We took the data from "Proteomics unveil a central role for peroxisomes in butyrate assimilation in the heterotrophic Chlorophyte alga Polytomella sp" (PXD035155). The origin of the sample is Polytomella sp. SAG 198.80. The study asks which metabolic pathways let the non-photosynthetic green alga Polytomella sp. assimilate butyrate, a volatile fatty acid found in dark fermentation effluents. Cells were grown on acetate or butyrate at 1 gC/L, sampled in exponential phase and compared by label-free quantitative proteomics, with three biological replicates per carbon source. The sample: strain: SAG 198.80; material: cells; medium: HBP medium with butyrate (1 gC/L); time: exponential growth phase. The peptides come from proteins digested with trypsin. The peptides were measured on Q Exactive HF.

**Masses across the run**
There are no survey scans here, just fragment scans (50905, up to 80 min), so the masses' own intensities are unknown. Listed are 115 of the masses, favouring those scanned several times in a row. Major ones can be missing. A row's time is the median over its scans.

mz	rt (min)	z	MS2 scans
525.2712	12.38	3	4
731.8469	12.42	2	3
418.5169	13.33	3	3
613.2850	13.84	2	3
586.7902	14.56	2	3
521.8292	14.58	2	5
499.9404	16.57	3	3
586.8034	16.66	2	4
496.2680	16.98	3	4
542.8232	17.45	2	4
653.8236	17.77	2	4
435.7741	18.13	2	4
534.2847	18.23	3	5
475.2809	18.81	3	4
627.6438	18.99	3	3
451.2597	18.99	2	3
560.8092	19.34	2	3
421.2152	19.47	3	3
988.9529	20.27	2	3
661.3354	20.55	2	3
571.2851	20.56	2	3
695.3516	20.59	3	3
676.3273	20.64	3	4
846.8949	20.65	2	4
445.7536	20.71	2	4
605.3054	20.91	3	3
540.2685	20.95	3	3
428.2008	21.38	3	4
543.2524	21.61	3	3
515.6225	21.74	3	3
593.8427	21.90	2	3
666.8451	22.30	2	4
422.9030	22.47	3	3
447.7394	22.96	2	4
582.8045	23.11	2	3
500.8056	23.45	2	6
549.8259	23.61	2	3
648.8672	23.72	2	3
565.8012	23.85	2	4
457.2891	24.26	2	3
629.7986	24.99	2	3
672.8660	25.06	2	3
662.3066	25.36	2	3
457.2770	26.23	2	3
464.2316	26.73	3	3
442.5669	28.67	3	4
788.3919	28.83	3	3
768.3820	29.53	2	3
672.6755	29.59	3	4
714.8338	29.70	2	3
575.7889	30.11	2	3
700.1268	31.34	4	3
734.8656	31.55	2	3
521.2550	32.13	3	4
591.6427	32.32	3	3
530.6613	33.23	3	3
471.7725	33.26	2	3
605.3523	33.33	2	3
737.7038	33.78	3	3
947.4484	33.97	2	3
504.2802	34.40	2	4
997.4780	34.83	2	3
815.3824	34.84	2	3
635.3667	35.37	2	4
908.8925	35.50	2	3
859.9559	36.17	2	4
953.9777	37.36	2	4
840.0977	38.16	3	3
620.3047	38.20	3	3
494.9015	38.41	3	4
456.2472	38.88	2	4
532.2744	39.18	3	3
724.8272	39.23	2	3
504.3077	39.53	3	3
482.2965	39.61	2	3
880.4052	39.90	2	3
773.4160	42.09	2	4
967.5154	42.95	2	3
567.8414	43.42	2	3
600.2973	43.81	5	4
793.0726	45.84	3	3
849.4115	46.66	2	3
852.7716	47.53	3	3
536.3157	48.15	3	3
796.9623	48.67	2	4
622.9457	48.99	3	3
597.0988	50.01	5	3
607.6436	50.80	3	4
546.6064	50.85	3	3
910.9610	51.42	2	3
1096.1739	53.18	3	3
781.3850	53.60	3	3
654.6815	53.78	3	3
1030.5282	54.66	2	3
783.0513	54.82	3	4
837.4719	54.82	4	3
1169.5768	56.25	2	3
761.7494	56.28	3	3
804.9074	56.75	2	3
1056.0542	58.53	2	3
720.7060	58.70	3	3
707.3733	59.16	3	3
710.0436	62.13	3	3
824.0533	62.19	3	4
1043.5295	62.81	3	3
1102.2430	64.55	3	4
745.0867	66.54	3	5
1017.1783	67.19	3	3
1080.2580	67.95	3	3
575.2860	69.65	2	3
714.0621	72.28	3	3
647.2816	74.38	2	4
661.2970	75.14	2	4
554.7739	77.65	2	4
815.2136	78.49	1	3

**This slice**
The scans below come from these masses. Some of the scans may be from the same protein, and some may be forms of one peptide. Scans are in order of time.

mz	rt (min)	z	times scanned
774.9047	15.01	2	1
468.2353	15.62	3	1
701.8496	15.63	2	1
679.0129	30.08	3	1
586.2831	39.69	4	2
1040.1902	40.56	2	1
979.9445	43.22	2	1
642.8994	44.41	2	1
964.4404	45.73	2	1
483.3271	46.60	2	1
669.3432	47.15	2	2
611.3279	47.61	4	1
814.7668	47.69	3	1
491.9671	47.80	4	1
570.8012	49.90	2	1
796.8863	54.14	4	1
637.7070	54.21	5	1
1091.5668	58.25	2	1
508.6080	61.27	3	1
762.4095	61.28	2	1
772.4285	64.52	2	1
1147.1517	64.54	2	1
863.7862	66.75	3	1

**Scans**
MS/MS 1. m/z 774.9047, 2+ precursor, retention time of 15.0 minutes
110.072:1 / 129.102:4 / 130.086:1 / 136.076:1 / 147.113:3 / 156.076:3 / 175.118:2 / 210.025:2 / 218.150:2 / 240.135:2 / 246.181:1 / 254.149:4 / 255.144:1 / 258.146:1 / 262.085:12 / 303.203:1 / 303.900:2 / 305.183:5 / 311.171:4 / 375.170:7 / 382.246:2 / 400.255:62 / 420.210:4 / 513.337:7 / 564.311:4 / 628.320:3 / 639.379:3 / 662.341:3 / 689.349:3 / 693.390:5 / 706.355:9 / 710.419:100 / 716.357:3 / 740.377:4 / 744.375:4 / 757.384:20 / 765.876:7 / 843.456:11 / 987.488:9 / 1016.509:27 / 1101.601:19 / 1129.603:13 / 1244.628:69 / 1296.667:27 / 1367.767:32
Likeliest peptide: GSLYERPVNIDSAK
Estimated confidence: 0.99
Not ruled out: none
Matched peaks:
m/z 147.113: y1
m/z 218.150: y2
m/z 305.183: y3
m/z 420.210: y4
m/z 843.456: y8
m/z 258.146: b3
m/z 706.355: b6
m/z 1016.509: b9
m/z 1129.603: b10
m/z 1244.628: b11
m/z 129.102: y1-H2O
m/z 130.086: y1-NH3
m/z 240.135: b3-H2O
m/z 1101.601: a10
m/z 311.171: int. PVN
m/z 136.076: immonium Y

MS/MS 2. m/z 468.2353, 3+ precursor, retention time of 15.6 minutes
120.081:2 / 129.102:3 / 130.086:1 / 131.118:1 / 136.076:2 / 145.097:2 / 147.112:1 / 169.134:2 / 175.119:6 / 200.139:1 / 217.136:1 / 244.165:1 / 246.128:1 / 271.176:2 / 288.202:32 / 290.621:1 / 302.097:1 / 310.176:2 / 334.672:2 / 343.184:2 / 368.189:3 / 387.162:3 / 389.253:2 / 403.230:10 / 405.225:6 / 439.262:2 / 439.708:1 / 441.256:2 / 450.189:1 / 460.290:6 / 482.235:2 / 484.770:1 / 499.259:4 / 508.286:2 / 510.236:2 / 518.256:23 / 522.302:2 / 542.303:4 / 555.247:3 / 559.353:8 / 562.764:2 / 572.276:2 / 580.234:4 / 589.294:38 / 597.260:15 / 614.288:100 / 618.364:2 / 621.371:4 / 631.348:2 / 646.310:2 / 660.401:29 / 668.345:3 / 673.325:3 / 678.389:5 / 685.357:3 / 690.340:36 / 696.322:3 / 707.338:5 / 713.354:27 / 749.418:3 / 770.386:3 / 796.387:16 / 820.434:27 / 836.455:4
Likeliest peptide: NLRDDVTADDLR
Estimated confidence: 0.99
Not ruled out: none
Matched peaks:
m/z 175.119: y1
m/z 288.202: y2
m/z 403.230: y3
m/z 518.256: y4
m/z 589.294: y5
m/z 690.340: y6
m/z 510.236: y9 2+
m/z 499.259: b4
m/z 614.288: b5
m/z 713.354: b6
m/z 271.176: y2-NH3
m/z 482.235: b4-NH3
m/z 597.260: b5-NH3
m/z 796.387: b7-H2O
m/z 200.139: a2
m/z 685.357: a6
m/z 302.097: int. ADD
m/z 387.162: int. RDD

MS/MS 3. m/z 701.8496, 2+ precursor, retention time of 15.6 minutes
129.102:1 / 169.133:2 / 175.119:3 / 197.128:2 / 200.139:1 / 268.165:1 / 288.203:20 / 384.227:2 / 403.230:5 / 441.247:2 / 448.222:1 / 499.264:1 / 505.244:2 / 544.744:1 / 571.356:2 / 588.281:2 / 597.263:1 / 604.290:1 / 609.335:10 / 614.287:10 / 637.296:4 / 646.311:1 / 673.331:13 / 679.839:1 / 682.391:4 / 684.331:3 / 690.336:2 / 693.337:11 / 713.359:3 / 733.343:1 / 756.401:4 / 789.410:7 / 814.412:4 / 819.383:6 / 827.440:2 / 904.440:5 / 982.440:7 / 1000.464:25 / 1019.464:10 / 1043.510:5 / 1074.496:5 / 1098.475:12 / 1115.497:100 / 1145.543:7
The same neutral mass as scan 2, in a different charge state and at about the same time. Recurring here: that scan's b4, b5, b6, y1, y2, y3 and y6.
Likeliest peptide: NLRDDVTADDLR
Estimated confidence: 0.99
Not ruled out: none
Matched peaks:
m/z 175.119: y1
m/z 288.203: y2
m/z 403.230: y3
m/z 690.336: y6
m/z 789.410: y7
m/z 904.440: y8
m/z 1019.464: y9
m/z 588.281: y10 2+
m/z 499.264: b4
m/z 614.287: b5
m/z 713.359: b6
m/z 814.412: b7
m/z 1000.464: b9
m/z 1115.497: b10
m/z 597.263: b5-NH3
m/z 1098.475: b10-NH3
m/z 200.139: a2
m/z 693.337: precursor-NH3 2+

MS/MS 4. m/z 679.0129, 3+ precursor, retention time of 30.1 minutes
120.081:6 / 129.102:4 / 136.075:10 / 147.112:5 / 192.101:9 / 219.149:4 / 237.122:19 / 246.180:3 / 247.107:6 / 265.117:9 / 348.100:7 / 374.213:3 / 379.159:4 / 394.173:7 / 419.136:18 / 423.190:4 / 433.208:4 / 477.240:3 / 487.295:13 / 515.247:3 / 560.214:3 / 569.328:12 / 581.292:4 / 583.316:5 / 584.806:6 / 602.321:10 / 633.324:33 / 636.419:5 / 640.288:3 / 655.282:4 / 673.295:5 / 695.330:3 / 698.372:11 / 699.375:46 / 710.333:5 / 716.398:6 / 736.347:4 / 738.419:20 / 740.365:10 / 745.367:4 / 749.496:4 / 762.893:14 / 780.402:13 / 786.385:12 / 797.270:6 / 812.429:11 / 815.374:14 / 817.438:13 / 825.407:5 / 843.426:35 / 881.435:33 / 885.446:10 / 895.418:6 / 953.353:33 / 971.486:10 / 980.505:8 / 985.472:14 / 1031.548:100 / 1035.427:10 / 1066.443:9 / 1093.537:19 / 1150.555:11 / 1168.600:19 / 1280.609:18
Likeliest peptide: YTFVEGVAHPNSC[Carbamidomethyl]TILVK
Estimated confidence: 0.90
Not ruled out: none
Matched peaks:
m/z 147.112: y1
m/z 246.180: y2
m/z 1031.548: y9
m/z 1168.600: y10
m/z 584.806: y10 2+
m/z 698.372: y13 2+
m/z 762.893: y14 2+
m/z 812.429: y15 2+
m/z 265.117: b2
m/z 640.288: b5
m/z 895.418: b16 2+
m/z 129.102: y1-H2O
m/z 716.398: y6-NH3
m/z 247.107: b2-H2O
m/z 394.173: b3-H2O
m/z 237.122: a2
m/z 433.208: int. FVEG
m/z 560.214: int. PNSC[Carbamidomethyl]T
m/z 673.295: int. PNSC[Carbamidomethyl]TI
m/z 120.081: immonium F
m/z 136.075: immonium Y

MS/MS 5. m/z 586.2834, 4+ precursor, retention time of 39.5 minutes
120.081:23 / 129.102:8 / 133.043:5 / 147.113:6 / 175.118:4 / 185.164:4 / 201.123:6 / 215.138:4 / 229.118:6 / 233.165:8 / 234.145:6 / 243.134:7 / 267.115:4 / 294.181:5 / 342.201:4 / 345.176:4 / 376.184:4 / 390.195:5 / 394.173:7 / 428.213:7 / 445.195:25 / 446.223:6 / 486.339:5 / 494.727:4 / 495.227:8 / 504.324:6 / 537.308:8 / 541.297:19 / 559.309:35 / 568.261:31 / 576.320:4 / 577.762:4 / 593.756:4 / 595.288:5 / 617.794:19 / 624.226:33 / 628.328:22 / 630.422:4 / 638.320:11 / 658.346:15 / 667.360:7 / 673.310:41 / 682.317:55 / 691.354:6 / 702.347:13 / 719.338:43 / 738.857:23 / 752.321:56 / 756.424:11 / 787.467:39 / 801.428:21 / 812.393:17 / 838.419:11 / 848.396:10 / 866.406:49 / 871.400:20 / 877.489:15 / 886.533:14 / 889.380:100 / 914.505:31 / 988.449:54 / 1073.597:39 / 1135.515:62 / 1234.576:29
Likeliest peptide: KTDTLC[Carbamidomethyl]FIEVFVHKDDC[Carbamidomethyl]SK
Estimated confidence: 0.99
Not ruled out: none
Matched peaks:
m/z 147.113: y1
m/z 234.145: y2
m/z 394.173: y3
m/z 624.226: y5
m/z 752.321: y6
m/z 889.380: y7
m/z 445.195: y7 2+
m/z 988.449: y8
m/z 494.727: y8 2+
m/z 1135.515: y9
m/z 568.261: y9 2+
m/z 1234.576: y10
m/z 617.794: y10 2+
m/z 682.317: y11 2+
m/z 738.857: y12 2+
m/z 812.393: y13 2+
m/z 345.176: b3
m/z 446.223: b4
m/z 559.309: b5
m/z 719.338: b6
m/z 866.406: b7
m/z 129.102: y1-H2O
m/z 673.310: y11-H2O 2+
m/z 428.213: b4-H2O
m/z 541.297: b5-H2O
m/z 848.396: b7-H2O
m/z 201.123: int. EV-CO
m/z 215.138: int. TL
m/z 229.118: int. EV
m/z 243.134: int. IE
m/z 342.201: int. IEV
m/z 376.184: int. EVF
m/z 120.081: immonium F
m/z 133.043: immonium C(cam)
Looks chimeric with: INKGTIEIVSDVIVVR, 3+, precursor 585.68. Ions: y1 175.118, y4 486.339, b7 756.424, y7 787.467, y8 886.533

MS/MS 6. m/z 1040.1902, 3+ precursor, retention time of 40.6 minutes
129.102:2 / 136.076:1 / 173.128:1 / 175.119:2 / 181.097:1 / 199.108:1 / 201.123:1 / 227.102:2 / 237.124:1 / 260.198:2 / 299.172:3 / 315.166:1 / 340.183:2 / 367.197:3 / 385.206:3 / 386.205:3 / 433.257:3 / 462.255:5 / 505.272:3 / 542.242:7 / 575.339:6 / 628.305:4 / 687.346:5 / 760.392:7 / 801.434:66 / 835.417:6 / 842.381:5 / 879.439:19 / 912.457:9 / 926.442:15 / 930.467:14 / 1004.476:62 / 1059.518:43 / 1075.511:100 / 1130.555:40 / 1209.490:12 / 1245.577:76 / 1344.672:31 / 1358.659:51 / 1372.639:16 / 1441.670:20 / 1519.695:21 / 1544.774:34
Likeliest peptide: YLRPSGSQDAPTVSLNALDAEEPEISDLK at M+3
Estimated confidence: 0.90
Not ruled out: none
Matched peaks:
m/z 260.198: y2
m/z 462.255: y4
m/z 575.339: y5
m/z 801.434: y7
m/z 930.467: y8
m/z 1059.518: y9
m/z 1130.555: y10
m/z 1245.577: y11
m/z 1358.659: y12
m/z 433.257: b3
m/z 1004.476: b9
m/z 1075.511: b10
m/z 879.439: b17 2+
m/z 129.102: y1-H2O
m/z 687.346: y6-NH3
m/z 912.457: y8-H2O
m/z 628.305: b12-H2O 2+
m/z 835.417: b16-NH3 2+
m/z 173.128: int. TV-CO
m/z 181.097: int. PT-H2O
m/z 199.108: int. PT
m/z 201.123: int. TV
m/z 227.102: int. EP
m/z 299.172: int. LNA
m/z 315.166: int. SLN
m/z 340.183: int. PEI
m/z 385.206: int. PTVS
m/z 386.205: int. SLNA
m/z 542.242: int. PEISD
m/z 136.076: immonium Y

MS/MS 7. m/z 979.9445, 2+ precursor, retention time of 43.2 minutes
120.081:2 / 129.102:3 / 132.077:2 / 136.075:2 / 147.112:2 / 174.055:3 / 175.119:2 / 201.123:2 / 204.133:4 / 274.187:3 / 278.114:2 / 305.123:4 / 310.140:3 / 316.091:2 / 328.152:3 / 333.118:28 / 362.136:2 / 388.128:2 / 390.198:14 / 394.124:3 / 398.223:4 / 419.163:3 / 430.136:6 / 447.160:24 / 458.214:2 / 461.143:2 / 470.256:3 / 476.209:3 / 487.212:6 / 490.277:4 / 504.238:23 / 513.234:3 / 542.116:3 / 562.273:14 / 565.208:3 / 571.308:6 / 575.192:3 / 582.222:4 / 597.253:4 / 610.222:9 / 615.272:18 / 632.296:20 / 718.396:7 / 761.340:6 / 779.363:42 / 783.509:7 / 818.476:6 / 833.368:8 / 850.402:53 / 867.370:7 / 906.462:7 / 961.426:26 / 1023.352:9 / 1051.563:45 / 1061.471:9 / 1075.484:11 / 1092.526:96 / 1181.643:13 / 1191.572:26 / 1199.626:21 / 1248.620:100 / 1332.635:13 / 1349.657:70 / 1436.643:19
Likeliest peptide: NW[Dioxidation]NYTGVIEAFQNGEGK
Estimated confidence: 0.90
Not ruled out: none
Matched peaks:
m/z 147.112: y1
m/z 204.133: y2
m/z 390.198: y4
m/z 504.238: y5
m/z 632.296: y6
m/z 779.363: y7
m/z 850.402: y8
m/z 1092.526: y10
m/z 1248.620: y12
m/z 1349.657: y13
m/z 333.118: b2
m/z 447.160: b3
m/z 610.222: b4
m/z 129.102: y1-H2O
m/z 487.212: y5-NH3
m/z 615.272: y6-NH3
m/z 833.368: y8-NH3
m/z 961.426: y9-H2O
m/z 1332.635: y13-NH3
m/z 316.091: b2-NH3
m/z 430.136: b3-NH3
m/z 305.123: a2
m/z 419.163: a3
m/z 278.114: int. NY
m/z 476.209: int. EAFQ
m/z 120.081: immonium F
m/z 136.075: immonium Y

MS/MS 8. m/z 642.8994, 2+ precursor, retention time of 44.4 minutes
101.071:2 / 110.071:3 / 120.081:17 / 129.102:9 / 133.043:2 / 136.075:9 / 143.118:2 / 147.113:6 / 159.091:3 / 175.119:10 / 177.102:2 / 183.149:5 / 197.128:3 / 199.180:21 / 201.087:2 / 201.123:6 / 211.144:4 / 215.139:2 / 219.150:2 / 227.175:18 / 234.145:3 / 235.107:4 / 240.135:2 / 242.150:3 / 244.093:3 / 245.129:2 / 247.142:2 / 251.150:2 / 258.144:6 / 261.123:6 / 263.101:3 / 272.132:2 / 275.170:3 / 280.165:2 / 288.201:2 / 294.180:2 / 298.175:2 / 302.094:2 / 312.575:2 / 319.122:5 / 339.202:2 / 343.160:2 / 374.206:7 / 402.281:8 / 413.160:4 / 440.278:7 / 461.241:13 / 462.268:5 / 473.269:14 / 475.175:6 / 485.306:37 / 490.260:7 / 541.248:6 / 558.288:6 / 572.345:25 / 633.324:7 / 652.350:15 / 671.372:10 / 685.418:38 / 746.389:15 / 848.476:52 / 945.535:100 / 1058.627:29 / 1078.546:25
Likeliest peptide: LILPYISPIQK
Estimated confidence: 0.99
Not ruled out: none
Matched peaks:
m/z 147.113: y1
m/z 275.170: y2
m/z 485.306: y4
m/z 572.345: y5
m/z 685.418: y6
m/z 848.476: y7
m/z 945.535: y8
m/z 473.269: y8 2+
m/z 1058.627: y9
m/z 227.175: b2
m/z 129.102: y1-H2O
m/z 258.144: y2-NH3
m/z 199.180: a2
m/z 183.149: int. LP-CO
m/z 201.123: int. IS
m/z 211.144: int. LP
m/z 242.150: int. IQ
m/z 261.123: int. PY
m/z 280.165: int. ISP-H2O
m/z 298.175: int. ISP
m/z 339.202: int. PIQ
m/z 374.206: int. LPY
m/z 461.241: int. PYIS
m/z 558.288: int. PYISP
m/z 671.372: int. PYISPI
m/z 101.071: immonium Q
m/z 136.075: immonium Y

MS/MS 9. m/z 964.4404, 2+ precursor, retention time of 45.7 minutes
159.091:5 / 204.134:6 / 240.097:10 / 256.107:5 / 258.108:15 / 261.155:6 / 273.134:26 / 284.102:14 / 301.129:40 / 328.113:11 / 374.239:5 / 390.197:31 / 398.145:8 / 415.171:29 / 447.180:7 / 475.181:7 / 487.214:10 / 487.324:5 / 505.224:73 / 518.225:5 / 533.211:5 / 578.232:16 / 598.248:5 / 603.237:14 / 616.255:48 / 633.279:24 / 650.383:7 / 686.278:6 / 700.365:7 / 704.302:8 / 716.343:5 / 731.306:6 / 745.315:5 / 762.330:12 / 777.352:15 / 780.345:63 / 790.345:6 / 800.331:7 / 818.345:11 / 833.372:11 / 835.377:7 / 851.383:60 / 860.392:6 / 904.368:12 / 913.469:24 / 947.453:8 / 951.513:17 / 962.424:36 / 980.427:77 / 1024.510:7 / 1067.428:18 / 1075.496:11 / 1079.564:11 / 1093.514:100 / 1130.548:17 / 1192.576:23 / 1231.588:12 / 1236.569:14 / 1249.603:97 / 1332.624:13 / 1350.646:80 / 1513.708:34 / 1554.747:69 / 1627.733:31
Likeliest peptide: NWNYTGVIEAFQN[Deamidated]GEGK
Estimated confidence: 0.99
Not ruled out: none
Matched peaks:
m/z 204.134: y2
m/z 390.197: y4
m/z 505.224: y5
m/z 633.279: y6
m/z 780.345: y7
m/z 851.383: y8
m/z 980.427: y9
m/z 1093.514: y10
m/z 1192.576: y11
m/z 1249.603: y12
m/z 1350.646: y13
m/z 1513.708: y14
m/z 1627.733: y15
m/z 301.129: b2
m/z 415.171: b3
m/z 578.232: b4
m/z 835.377: b7
m/z 487.214: y5-H2O
m/z 616.255: y6-NH3
m/z 762.330: y7-H2O
m/z 833.372: y8-H2O
m/z 962.424: y9-H2O
m/z 1075.496: y10-H2O
m/z 1231.588: y12-H2O
m/z 1332.624: y13-H2O
m/z 284.102: b2-NH3
m/z 398.145: b3-NH3
m/z 818.345: b7-NH3
m/z 273.134: a2
m/z 159.091: immonium W

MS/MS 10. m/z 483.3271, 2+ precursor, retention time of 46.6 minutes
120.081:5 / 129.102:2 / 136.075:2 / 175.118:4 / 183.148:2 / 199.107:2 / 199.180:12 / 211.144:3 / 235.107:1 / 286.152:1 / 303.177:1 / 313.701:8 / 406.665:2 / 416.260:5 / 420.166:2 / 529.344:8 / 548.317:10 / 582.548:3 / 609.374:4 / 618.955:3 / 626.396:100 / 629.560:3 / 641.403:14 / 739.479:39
Likeliest peptide: LLLPLLQR
Estimated confidence: 0.99
Not ruled out: none
Matched peaks:
m/z 175.118: y1
m/z 303.177: y2
m/z 416.260: y3
m/z 529.344: y4
m/z 626.396: y5
m/z 313.701: y5 2+
m/z 739.479: y6
m/z 286.152: y2-NH3
m/z 609.374: y5-NH3
m/z 199.180: a2
m/z 183.148: int. LP-CO
m/z 211.144: int. LP

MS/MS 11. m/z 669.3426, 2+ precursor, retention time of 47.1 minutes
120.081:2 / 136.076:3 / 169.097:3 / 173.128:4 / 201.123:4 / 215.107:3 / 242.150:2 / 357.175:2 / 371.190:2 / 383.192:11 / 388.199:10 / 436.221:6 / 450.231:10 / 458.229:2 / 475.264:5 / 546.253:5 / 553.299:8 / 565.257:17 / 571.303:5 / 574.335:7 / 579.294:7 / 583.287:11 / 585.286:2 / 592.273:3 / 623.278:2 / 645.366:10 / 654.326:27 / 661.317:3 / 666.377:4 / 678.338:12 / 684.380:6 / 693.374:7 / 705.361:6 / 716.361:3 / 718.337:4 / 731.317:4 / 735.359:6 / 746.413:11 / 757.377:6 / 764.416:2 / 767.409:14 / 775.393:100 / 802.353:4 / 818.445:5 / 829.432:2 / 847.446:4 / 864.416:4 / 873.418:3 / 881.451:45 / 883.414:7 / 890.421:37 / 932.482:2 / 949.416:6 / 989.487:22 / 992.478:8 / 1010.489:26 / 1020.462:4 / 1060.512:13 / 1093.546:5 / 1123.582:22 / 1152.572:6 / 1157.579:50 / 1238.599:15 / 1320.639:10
Likeliest peptide: VDLENLAFSAMK
Estimated confidence: 0.99
Not ruled out: none
Matched peaks:
m/z 436.221: y4
m/z 583.287: y5
m/z 654.326: y6
m/z 767.409: y7
m/z 881.451: y8
m/z 1010.489: y9
m/z 1123.582: y10
m/z 1238.599: y11
m/z 989.487: b9
m/z 1060.512: b10
m/z 864.416: y8-NH3
m/z 992.478: y9-H2O
m/z 357.175: int. LEN
m/z 120.081: immonium F

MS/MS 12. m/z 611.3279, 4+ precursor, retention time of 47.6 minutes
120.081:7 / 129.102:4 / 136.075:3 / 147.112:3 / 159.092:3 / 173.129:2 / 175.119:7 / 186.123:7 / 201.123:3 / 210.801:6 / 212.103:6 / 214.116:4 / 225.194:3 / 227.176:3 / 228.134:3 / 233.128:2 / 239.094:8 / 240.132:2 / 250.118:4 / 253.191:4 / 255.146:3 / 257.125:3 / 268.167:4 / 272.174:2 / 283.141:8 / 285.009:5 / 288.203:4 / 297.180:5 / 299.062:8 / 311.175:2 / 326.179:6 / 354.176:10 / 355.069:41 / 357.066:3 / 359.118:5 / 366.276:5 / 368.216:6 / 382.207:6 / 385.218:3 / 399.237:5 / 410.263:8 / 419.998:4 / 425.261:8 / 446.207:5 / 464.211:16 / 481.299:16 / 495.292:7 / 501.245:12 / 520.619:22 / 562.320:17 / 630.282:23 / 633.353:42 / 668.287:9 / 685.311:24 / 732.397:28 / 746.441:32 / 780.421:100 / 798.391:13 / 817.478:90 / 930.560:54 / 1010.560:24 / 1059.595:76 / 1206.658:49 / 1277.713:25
Likeliest peptide: NVLDDGAVVPGGAAFEIALAHHLR
Estimated confidence: 0.99
Not ruled out: none
Matched peaks:
m/z 175.119: y1
m/z 288.203: y2
m/z 425.261: y3
m/z 562.320: y4
m/z 633.353: y5
m/z 746.441: y6
m/z 817.478: y7
m/z 930.560: y8
m/z 1059.595: y9
m/z 1206.658: y10
m/z 1277.713: y11
m/z 780.421: y15 2+
m/z 520.619: y15 3+
m/z 214.116: b2
m/z 685.311: b7
m/z 668.287: b7-NH3
m/z 186.123: a2
m/z 212.103: int. PGG
m/z 228.134: int. GAV
m/z 257.125: int. GGAA
m/z 283.141: int. PGGA
m/z 354.176: int. PGGAA
m/z 359.118: int. DDGA
m/z 501.245: int. PGGAAF
m/z 120.081: immonium F

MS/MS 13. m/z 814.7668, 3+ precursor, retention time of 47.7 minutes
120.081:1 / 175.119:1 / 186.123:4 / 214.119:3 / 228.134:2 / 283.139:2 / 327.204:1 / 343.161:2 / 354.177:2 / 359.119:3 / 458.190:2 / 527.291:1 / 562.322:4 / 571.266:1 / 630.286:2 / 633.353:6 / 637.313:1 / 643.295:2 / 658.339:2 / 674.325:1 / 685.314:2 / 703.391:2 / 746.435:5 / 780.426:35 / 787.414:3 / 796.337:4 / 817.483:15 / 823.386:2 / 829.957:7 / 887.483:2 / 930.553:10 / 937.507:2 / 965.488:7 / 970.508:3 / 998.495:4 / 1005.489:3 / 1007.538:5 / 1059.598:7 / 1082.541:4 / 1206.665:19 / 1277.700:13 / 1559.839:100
The same neutral mass as scan 12, in a different charge state and at about the same time. The peaks in common include that scan's y5, y6, y7, y8, y9, y10, y11 and y15 2+.
Likeliest peptide: NVLDDGAVVPGGAAFEIALAHHLR
Estimated confidence: 0.99
Not ruled out: none
Matched peaks:
m/z 175.119: y1
m/z 562.322: y4
m/z 633.353: y5
m/z 746.435: y6
m/z 817.483: y7
m/z 930.553: y8
m/z 1059.598: y9
m/z 1206.665: y10
m/z 1277.700: y11
m/z 703.391: y13 2+
m/z 1559.839: y15
m/z 780.426: y15 2+
m/z 829.957: y16 2+
m/z 214.119: b2
m/z 327.204: b3
m/z 685.314: b7
m/z 186.123: a2
m/z 228.134: int. GAV
m/z 283.139: int. PGGA
m/z 343.161: int. DGAV
m/z 354.177: int. PGGAA
m/z 359.119: int. DDGA
m/z 120.081: immonium F

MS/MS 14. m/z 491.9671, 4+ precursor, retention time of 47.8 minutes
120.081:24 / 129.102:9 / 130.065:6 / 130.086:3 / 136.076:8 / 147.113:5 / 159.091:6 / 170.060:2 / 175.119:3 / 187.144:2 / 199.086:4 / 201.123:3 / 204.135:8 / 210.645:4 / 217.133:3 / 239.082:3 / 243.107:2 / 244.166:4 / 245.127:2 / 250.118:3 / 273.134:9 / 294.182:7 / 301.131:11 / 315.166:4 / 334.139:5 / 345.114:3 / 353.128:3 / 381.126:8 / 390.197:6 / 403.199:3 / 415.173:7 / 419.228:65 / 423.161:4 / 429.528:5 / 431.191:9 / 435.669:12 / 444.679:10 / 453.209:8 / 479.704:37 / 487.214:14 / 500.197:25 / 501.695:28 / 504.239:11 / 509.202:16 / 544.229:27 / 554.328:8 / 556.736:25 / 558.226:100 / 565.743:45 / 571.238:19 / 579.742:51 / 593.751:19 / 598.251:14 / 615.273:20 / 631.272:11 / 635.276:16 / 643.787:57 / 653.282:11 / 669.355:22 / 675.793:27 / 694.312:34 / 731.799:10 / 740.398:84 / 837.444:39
Against scan 7, the neutral mass is about 5.96 Da heavier. Shared peaks include that scan's y1, y2, y4 and y5.
Likeliest peptide: NWNYTGVIEAFQNGEGK with a potassium ion in place of a proton (+37.956 Da) (unlocalised)
Estimated confidence: 0.90
Not ruled out: none
Matched peaks:
m/z 147.113: y1
m/z 204.135: y2
m/z 390.197: y4
m/z 504.239: y5
m/z 509.202: y9 2+
m/z 565.743: y10 2+
m/z 615.273: y11 2+
m/z 643.787: y12 2+
m/z 694.312: y13 2+
m/z 301.131: b2
m/z 415.173: b3
m/z 129.102: y1-H2O
m/z 130.086: y1-NH3
m/z 315.166: y3-H2O
m/z 487.214: y5-NH3
m/z 500.197: y9-H2O 2+
m/z 556.736: y10-H2O 2+
m/z 635.276: y12-NH3 2+
m/z 273.134: a2
m/z 120.081: immonium F
m/z 136.076: immonium Y
m/z 159.091: immonium W

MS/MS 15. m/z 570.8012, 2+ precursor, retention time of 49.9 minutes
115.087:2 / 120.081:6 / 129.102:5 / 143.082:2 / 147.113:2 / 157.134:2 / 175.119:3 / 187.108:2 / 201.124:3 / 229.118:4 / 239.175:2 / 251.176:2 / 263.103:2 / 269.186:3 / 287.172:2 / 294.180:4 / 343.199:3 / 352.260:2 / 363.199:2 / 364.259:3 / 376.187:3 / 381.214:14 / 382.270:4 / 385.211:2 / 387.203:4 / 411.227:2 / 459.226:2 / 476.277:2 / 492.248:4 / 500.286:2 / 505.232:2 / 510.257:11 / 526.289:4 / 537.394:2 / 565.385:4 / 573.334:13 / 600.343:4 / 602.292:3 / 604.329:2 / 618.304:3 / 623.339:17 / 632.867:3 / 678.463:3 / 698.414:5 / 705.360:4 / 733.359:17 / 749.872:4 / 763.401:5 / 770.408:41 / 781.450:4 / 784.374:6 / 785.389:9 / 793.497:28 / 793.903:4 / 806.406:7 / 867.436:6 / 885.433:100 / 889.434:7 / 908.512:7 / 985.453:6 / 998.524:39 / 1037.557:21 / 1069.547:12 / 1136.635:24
Likeliest peptide: AALDFLESFK
Estimated confidence: 0.99
Not ruled out: none
Matched peaks:
m/z 147.113: y1
m/z 294.180: y2
m/z 381.214: y3
m/z 510.257: y4
m/z 623.339: y5
m/z 770.408: y6
m/z 885.433: y7
m/z 998.524: y8
m/z 1069.547: y9
m/z 143.082: b2
m/z 129.102: y1-H2O
m/z 363.199: y3-H2O
m/z 492.248: y4-H2O
m/z 867.436: y7-H2O
m/z 115.087: a2
m/z 201.124: int. LD-CO
m/z 229.118: int. LD
m/z 263.103: int. DF
m/z 376.187: int. LDF
m/z 505.232: int. DFLE
m/z 120.081: immonium F

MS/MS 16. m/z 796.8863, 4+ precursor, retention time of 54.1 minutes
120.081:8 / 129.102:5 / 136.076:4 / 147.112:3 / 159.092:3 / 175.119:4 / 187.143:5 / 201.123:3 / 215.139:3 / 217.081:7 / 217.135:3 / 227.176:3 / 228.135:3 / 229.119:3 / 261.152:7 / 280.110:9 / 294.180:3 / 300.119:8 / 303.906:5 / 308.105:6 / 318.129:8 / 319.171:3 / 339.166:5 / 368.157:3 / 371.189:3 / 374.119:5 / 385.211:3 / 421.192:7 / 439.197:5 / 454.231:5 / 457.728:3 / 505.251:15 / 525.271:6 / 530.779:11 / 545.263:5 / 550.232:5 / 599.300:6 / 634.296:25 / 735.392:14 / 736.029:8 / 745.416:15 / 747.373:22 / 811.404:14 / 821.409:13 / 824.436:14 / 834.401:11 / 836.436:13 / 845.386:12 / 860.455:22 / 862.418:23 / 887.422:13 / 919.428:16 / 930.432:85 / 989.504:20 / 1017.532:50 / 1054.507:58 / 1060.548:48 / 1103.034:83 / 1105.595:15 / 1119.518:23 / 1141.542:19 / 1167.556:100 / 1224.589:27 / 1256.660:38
Likeliest peptide: TDTLC[Carbamidomethyl]FIEVFVHKDDC[Carbamidomethyl]SKELLEWGSR
Estimated confidence: 0.90
Not ruled out: none
Matched peaks:
m/z 175.119: y1
m/z 319.171: y3
m/z 505.251: y4
m/z 634.296: y5
m/z 747.373: y6
m/z 860.455: y7
m/z 989.504: y8
m/z 930.432: y15 2+
m/z 1103.034: y18 2+
m/z 1167.556: y19 2+
m/z 217.081: b2
m/z 318.129: b3
m/z 300.119: b3-H2O
m/z 187.143: int. TL-CO
m/z 201.123: int. EV-CO
m/z 215.139: int. TL
m/z 227.176: int. LL
m/z 229.119: int. EV
m/z 280.110: int. C[Carbamidomethyl]F-CO
m/z 308.105: int. C[Carbamidomethyl]F
m/z 421.192: int. LC[Carbamidomethyl]F
m/z 550.232: int. C[Carbamidomethyl]FIE
m/z 120.081: immonium F
m/z 159.092: immonium W

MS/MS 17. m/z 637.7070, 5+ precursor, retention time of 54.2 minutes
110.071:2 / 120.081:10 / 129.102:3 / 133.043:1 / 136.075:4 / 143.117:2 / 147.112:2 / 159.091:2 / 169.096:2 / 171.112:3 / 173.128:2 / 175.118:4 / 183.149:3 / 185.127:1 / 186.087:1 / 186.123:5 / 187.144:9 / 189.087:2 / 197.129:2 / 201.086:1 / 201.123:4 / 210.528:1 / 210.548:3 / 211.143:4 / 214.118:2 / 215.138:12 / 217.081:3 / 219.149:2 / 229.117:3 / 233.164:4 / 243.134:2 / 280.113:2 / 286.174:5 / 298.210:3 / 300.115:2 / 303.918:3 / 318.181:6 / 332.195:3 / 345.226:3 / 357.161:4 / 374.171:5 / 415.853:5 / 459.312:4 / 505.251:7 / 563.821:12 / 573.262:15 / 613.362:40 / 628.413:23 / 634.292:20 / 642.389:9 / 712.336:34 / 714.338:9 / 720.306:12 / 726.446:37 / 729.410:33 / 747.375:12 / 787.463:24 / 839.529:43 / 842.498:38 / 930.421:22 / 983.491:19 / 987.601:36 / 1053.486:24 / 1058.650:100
Same neutral mass as scan 16, at another charge and at about the same time. The peaks in common include scan 16's b2, y1, y4, y5 and y6.
Likeliest peptide: TDTLC[Carbamidomethyl]FIEVFVHKDDC[Carbamidomethyl]SKELLEWGSR
Estimated confidence: 0.60
Not ruled out: none of these (0.40)
Matched peaks:
m/z 175.118: y1
m/z 505.251: y4
m/z 634.292: y5
m/z 747.375: y6
m/z 217.081: b2
m/z 300.115: b3-H2O
m/z 720.306: b6-H2O
m/z 189.087: a2
m/z 110.071: immonium H
m/z 120.081: immonium F
m/z 133.043: immonium C(cam)
m/z 159.091: immonium W

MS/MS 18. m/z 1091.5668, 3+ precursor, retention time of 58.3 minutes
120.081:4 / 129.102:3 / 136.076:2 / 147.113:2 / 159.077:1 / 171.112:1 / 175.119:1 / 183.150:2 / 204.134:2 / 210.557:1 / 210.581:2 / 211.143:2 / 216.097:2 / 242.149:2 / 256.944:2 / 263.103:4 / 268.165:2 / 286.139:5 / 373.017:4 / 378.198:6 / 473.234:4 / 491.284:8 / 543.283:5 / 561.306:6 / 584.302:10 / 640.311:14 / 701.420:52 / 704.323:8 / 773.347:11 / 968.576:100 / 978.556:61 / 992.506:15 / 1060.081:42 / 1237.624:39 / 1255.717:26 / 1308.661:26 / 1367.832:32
Likeliest peptide: AAFDN[Deamidated]TGLDFVYPYGATVSALKPAVPILSSGK at M+2
Estimated confidence: 0.75
Not ruled out: AAFDNTGLDFVYPYGATVSALKPAVPILSSGK at M+3 (0.15)
Deamidation and a 13C precursor both add about 1 Da.
Matched peaks for the first candidate:
m/z 147.113: y1
m/z 204.134: y2
m/z 378.198: y4
m/z 491.284: y5
m/z 701.420: y7
m/z 968.576: y10
m/z 1367.832: y14
m/z 978.556: y20 2+
m/z 1060.081: y21 2+
m/z 129.102: y1-H2O
m/z 773.347: b8-H2O
m/z 159.077: int. TG
m/z 171.112: int. GL
m/z 183.150: int. PI-CO
m/z 211.143: int. PI
m/z 263.103: int. FD
m/z 268.165: int. PAV
m/z 286.139: int. GLD
m/z 120.081: immonium F
m/z 136.076: immonium Y

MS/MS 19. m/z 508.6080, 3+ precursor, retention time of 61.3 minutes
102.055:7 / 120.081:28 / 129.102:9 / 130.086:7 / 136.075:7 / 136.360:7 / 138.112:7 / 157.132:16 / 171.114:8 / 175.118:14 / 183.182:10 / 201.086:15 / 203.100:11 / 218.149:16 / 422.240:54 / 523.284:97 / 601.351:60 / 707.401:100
Likeliest peptide: LGVEAFAEALTGFAK
Estimated confidence: 0.90
Not ruled out: none
Matched peaks:
m/z 218.149: y2
m/z 422.240: y4
m/z 523.284: y5
m/z 707.401: y7
m/z 171.114: b2
m/z 129.102: y1-H2O
m/z 130.086: y1-NH3
m/z 201.086: int. EA
m/z 102.055: immonium E
m/z 120.081: immonium F

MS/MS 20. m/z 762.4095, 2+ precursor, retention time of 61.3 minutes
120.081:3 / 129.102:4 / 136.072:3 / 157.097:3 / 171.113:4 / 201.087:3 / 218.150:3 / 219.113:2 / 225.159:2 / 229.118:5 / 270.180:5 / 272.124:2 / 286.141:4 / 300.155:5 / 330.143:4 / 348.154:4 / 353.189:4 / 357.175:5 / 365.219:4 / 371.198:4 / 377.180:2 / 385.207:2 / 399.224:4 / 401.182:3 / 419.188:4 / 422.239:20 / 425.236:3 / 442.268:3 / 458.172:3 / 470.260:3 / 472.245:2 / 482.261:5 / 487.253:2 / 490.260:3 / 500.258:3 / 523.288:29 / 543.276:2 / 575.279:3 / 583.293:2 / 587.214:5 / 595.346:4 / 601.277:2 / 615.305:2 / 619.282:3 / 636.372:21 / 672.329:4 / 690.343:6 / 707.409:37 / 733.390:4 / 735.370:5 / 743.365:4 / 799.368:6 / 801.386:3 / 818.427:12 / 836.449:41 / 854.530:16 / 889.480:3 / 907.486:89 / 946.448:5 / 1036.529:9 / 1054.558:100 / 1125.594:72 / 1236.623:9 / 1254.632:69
The same neutral mass as scan 19, in a different charge state and at about the same time. The peaks in common include scan 19's b2, y2, y4, y5 and y7.
Likeliest peptide: LGVEAFAEALTGFAK
Estimated confidence: 0.99
Not ruled out: none
Matched peaks:
m/z 218.150: y2
m/z 365.219: y3
m/z 422.239: y4
m/z 523.288: y5
m/z 636.372: y6
m/z 707.409: y7
m/z 836.449: y8
m/z 907.486: y9
m/z 1054.558: y10
m/z 1125.594: y11
m/z 1254.632: y12
m/z 171.113: b2
m/z 270.180: b3
m/z 399.224: b4
m/z 470.260: b5
m/z 129.102: y1-H2O
m/z 889.480: y9-H2O
m/z 1236.623: y12-H2O
m/z 442.268: a5
m/z 157.097: int. GV
m/z 201.087: int. EA
m/z 219.113: int. AF
m/z 229.118: int. VE
m/z 272.124: int. AEA
m/z 286.141: int. GVE
m/z 300.155: int. VEA
m/z 330.143: int. EAF-H2O
m/z 348.154: int. EAF
m/z 357.175: int. GVEA
m/z 377.180: int. TGFA
m/z 385.207: int. AEAL
m/z 120.081: immonium F

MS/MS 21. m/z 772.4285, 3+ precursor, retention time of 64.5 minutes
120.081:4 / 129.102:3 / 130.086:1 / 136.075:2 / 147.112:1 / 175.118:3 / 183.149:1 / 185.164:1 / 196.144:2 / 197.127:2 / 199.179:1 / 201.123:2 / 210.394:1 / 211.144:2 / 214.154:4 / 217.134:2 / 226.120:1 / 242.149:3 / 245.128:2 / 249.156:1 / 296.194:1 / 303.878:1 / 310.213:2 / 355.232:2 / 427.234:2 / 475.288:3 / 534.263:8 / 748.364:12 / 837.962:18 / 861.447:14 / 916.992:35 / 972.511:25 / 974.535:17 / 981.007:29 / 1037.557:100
Likeliest peptide: unassigned

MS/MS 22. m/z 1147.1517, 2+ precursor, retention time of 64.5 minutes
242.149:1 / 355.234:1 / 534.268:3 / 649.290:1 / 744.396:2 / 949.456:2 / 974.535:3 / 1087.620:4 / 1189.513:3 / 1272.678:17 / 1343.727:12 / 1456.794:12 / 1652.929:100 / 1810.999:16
Likeliest peptide: QILQSAPVLAGQLLLVDEVMR
Estimated confidence: 0.99
Not ruled out: none
Matched peaks:
m/z 534.268: y4
m/z 649.290: y5
m/z 974.535: y8
m/z 1087.620: y9
m/z 1272.678: y11
m/z 1343.727: y12
m/z 1456.794: y13
m/z 1652.929: y15
m/z 1810.999: y17
m/z 242.149: b2
m/z 355.234: b3

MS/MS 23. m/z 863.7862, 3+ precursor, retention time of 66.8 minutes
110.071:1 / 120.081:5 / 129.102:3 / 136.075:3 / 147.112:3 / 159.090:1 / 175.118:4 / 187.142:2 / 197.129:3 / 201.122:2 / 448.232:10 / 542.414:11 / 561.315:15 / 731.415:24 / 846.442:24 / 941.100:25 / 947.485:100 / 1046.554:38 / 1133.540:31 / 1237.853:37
Likeliest peptide: TKLSEDLADQLTDIVTDAVLC[Carbamidomethyl]IR
Estimated confidence: 0.90
Not ruled out: none
Matched peaks:
m/z 175.118: y1
m/z 448.232: y3
m/z 561.315: y4
m/z 731.415: y6
m/z 846.442: y7
m/z 947.485: y8
m/z 1046.554: y9
m/z 201.122: int. LS

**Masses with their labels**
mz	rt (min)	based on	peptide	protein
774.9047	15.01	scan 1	GSLYERPVNIDSAK	Arginine deiminase (A0A7S0UQV8)
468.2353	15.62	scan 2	NLRDDVTADDLR	RRM domain-containing protein (A0A7S0UWD7)
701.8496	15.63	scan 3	NLRDDVTADDLR	RRM domain-containing protein (A0A7S0UWD7)
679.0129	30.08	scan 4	YTFVEGVAHPNSC[Carbamidomethyl]TILVK	T-complex protein 1 subunit zeta (A0A7S0VF85)
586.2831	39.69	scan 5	KTDTLC[Carbamidomethyl]FIEVFVHKDDC[Carbamidomethyl]SK	pyruvate decarboxylase (A0A7S0VED7)
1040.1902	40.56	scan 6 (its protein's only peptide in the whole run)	YLRPSGSQDAPTVSLNALDAEEPEISDLK at M+3	ABC-type uncharacterized transport system domain-containing protein (A0A7S0UQY0) (rests on one peptide)
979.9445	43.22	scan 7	NW[Dioxidation]NYTGVIEAFQNGEGK	pyruvate decarboxylase (A0A7S0VED7)
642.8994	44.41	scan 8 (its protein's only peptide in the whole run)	LILPYISPIQK	Uncharacterized protein (A0A7S0UUQ6) (rests on one peptide)
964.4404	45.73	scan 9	NWNYTGVIEAFQN[Deamidated]GEGK	pyruvate decarboxylase (A0A7S0VED7)
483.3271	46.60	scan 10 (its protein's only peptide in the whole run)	LLLPLLQR	Vta1/callose synthase N-terminal domain-containing protein (A0A7S0VF18) (rests on one peptide)
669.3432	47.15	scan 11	VDLENLAFSAMK	Arginine deiminase (A0A7S0UQV8)
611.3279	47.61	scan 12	NVLDDGAVVPGGAAFEIALAHHLR	T-complex protein 1 subunit zeta (A0A7S0VF85)
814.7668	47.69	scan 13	NVLDDGAVVPGGAAFEIALAHHLR	T-complex protein 1 subunit zeta (A0A7S0VF85)
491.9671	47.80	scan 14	NWNYTGVIEAFQNGEGK with a potassium ion in place of a proton (+37.956 Da); the site is not settled	pyruvate decarboxylase (A0A7S0VED7)
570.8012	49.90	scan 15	AALDFLESFK	T-complex protein 1 subunit zeta (A0A7S0VF85)
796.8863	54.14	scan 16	TDTLC[Carbamidomethyl]FIEVFVHKDDC[Carbamidomethyl]SKELLEWGSR	pyruvate decarboxylase (A0A7S0VED7)
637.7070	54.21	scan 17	TDTLC[Carbamidomethyl]FIEVFVHKDDC[Carbamidomethyl]SKELLEWGSR (uncertain)	pyruvate decarboxylase (A0A7S0VED7), if the peptide is right
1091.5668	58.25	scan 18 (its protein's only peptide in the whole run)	AAFDN[Deamidated]TGLDFVYPYGATVSALKPAVPILSSGK at M+2 (uncertain)	ABC-type uncharacterized transport system domain-containing protein (A0A7S0UQY0) (rests on one peptide)
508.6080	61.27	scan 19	LGVEAFAEALTGFAK	T-complex protein 1 subunit zeta (A0A7S0VF85)
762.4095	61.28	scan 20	LGVEAFAEALTGFAK	T-complex protein 1 subunit zeta (A0A7S0VF85)
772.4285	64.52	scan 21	unassigned	-
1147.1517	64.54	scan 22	QILQSAPVLAGQLLLVDEVMR	T-complex protein 1 subunit zeta (A0A7S0VF85)
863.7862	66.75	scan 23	TKLSEDLADQLTDIVTDAVLC[Carbamidomethyl]IR	T-complex protein 1 subunit zeta (A0A7S0VF85)

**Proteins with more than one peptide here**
- Scans 1 and 11: 2 peptides of Arginine deiminase (PPAR00522_LOCUS5458, A0A7S0UQV8, Polytomella parva). These scans cover residues 75-88 and 124-135 of its 453 residues.
- Scans 4, 12, 13, 15, 19, 20, 22 and 23: 6 peptides of T-complex protein 1 subunit zeta (PPAR00522_LOCUS15288, A0A7S0VF85, Polytomella parva). These scans cover residues 129-138, 159-181, 362-379, 402-425, 438-452 and 505-525 of its 533 residues.
- Scans 5, 7, 9, 14 and 16: 3 peptides of pyruvate decarboxylase (PPAR00522_LOCUS19080, A0A7S0VED7, Polytomella parva). These scans cover residues 494-510 and 532-558 of its 570 residues. Scan 17 may belong here too.
- Scans 6 and 18: 2 peptides of ABC-type uncharacterized transport system domain-containing protein (PPAR00522_LOCUS5745, A0A7S0UQY0, Polytomella parva). These scans cover residues 157-188 and 244-272 of its 441 residues.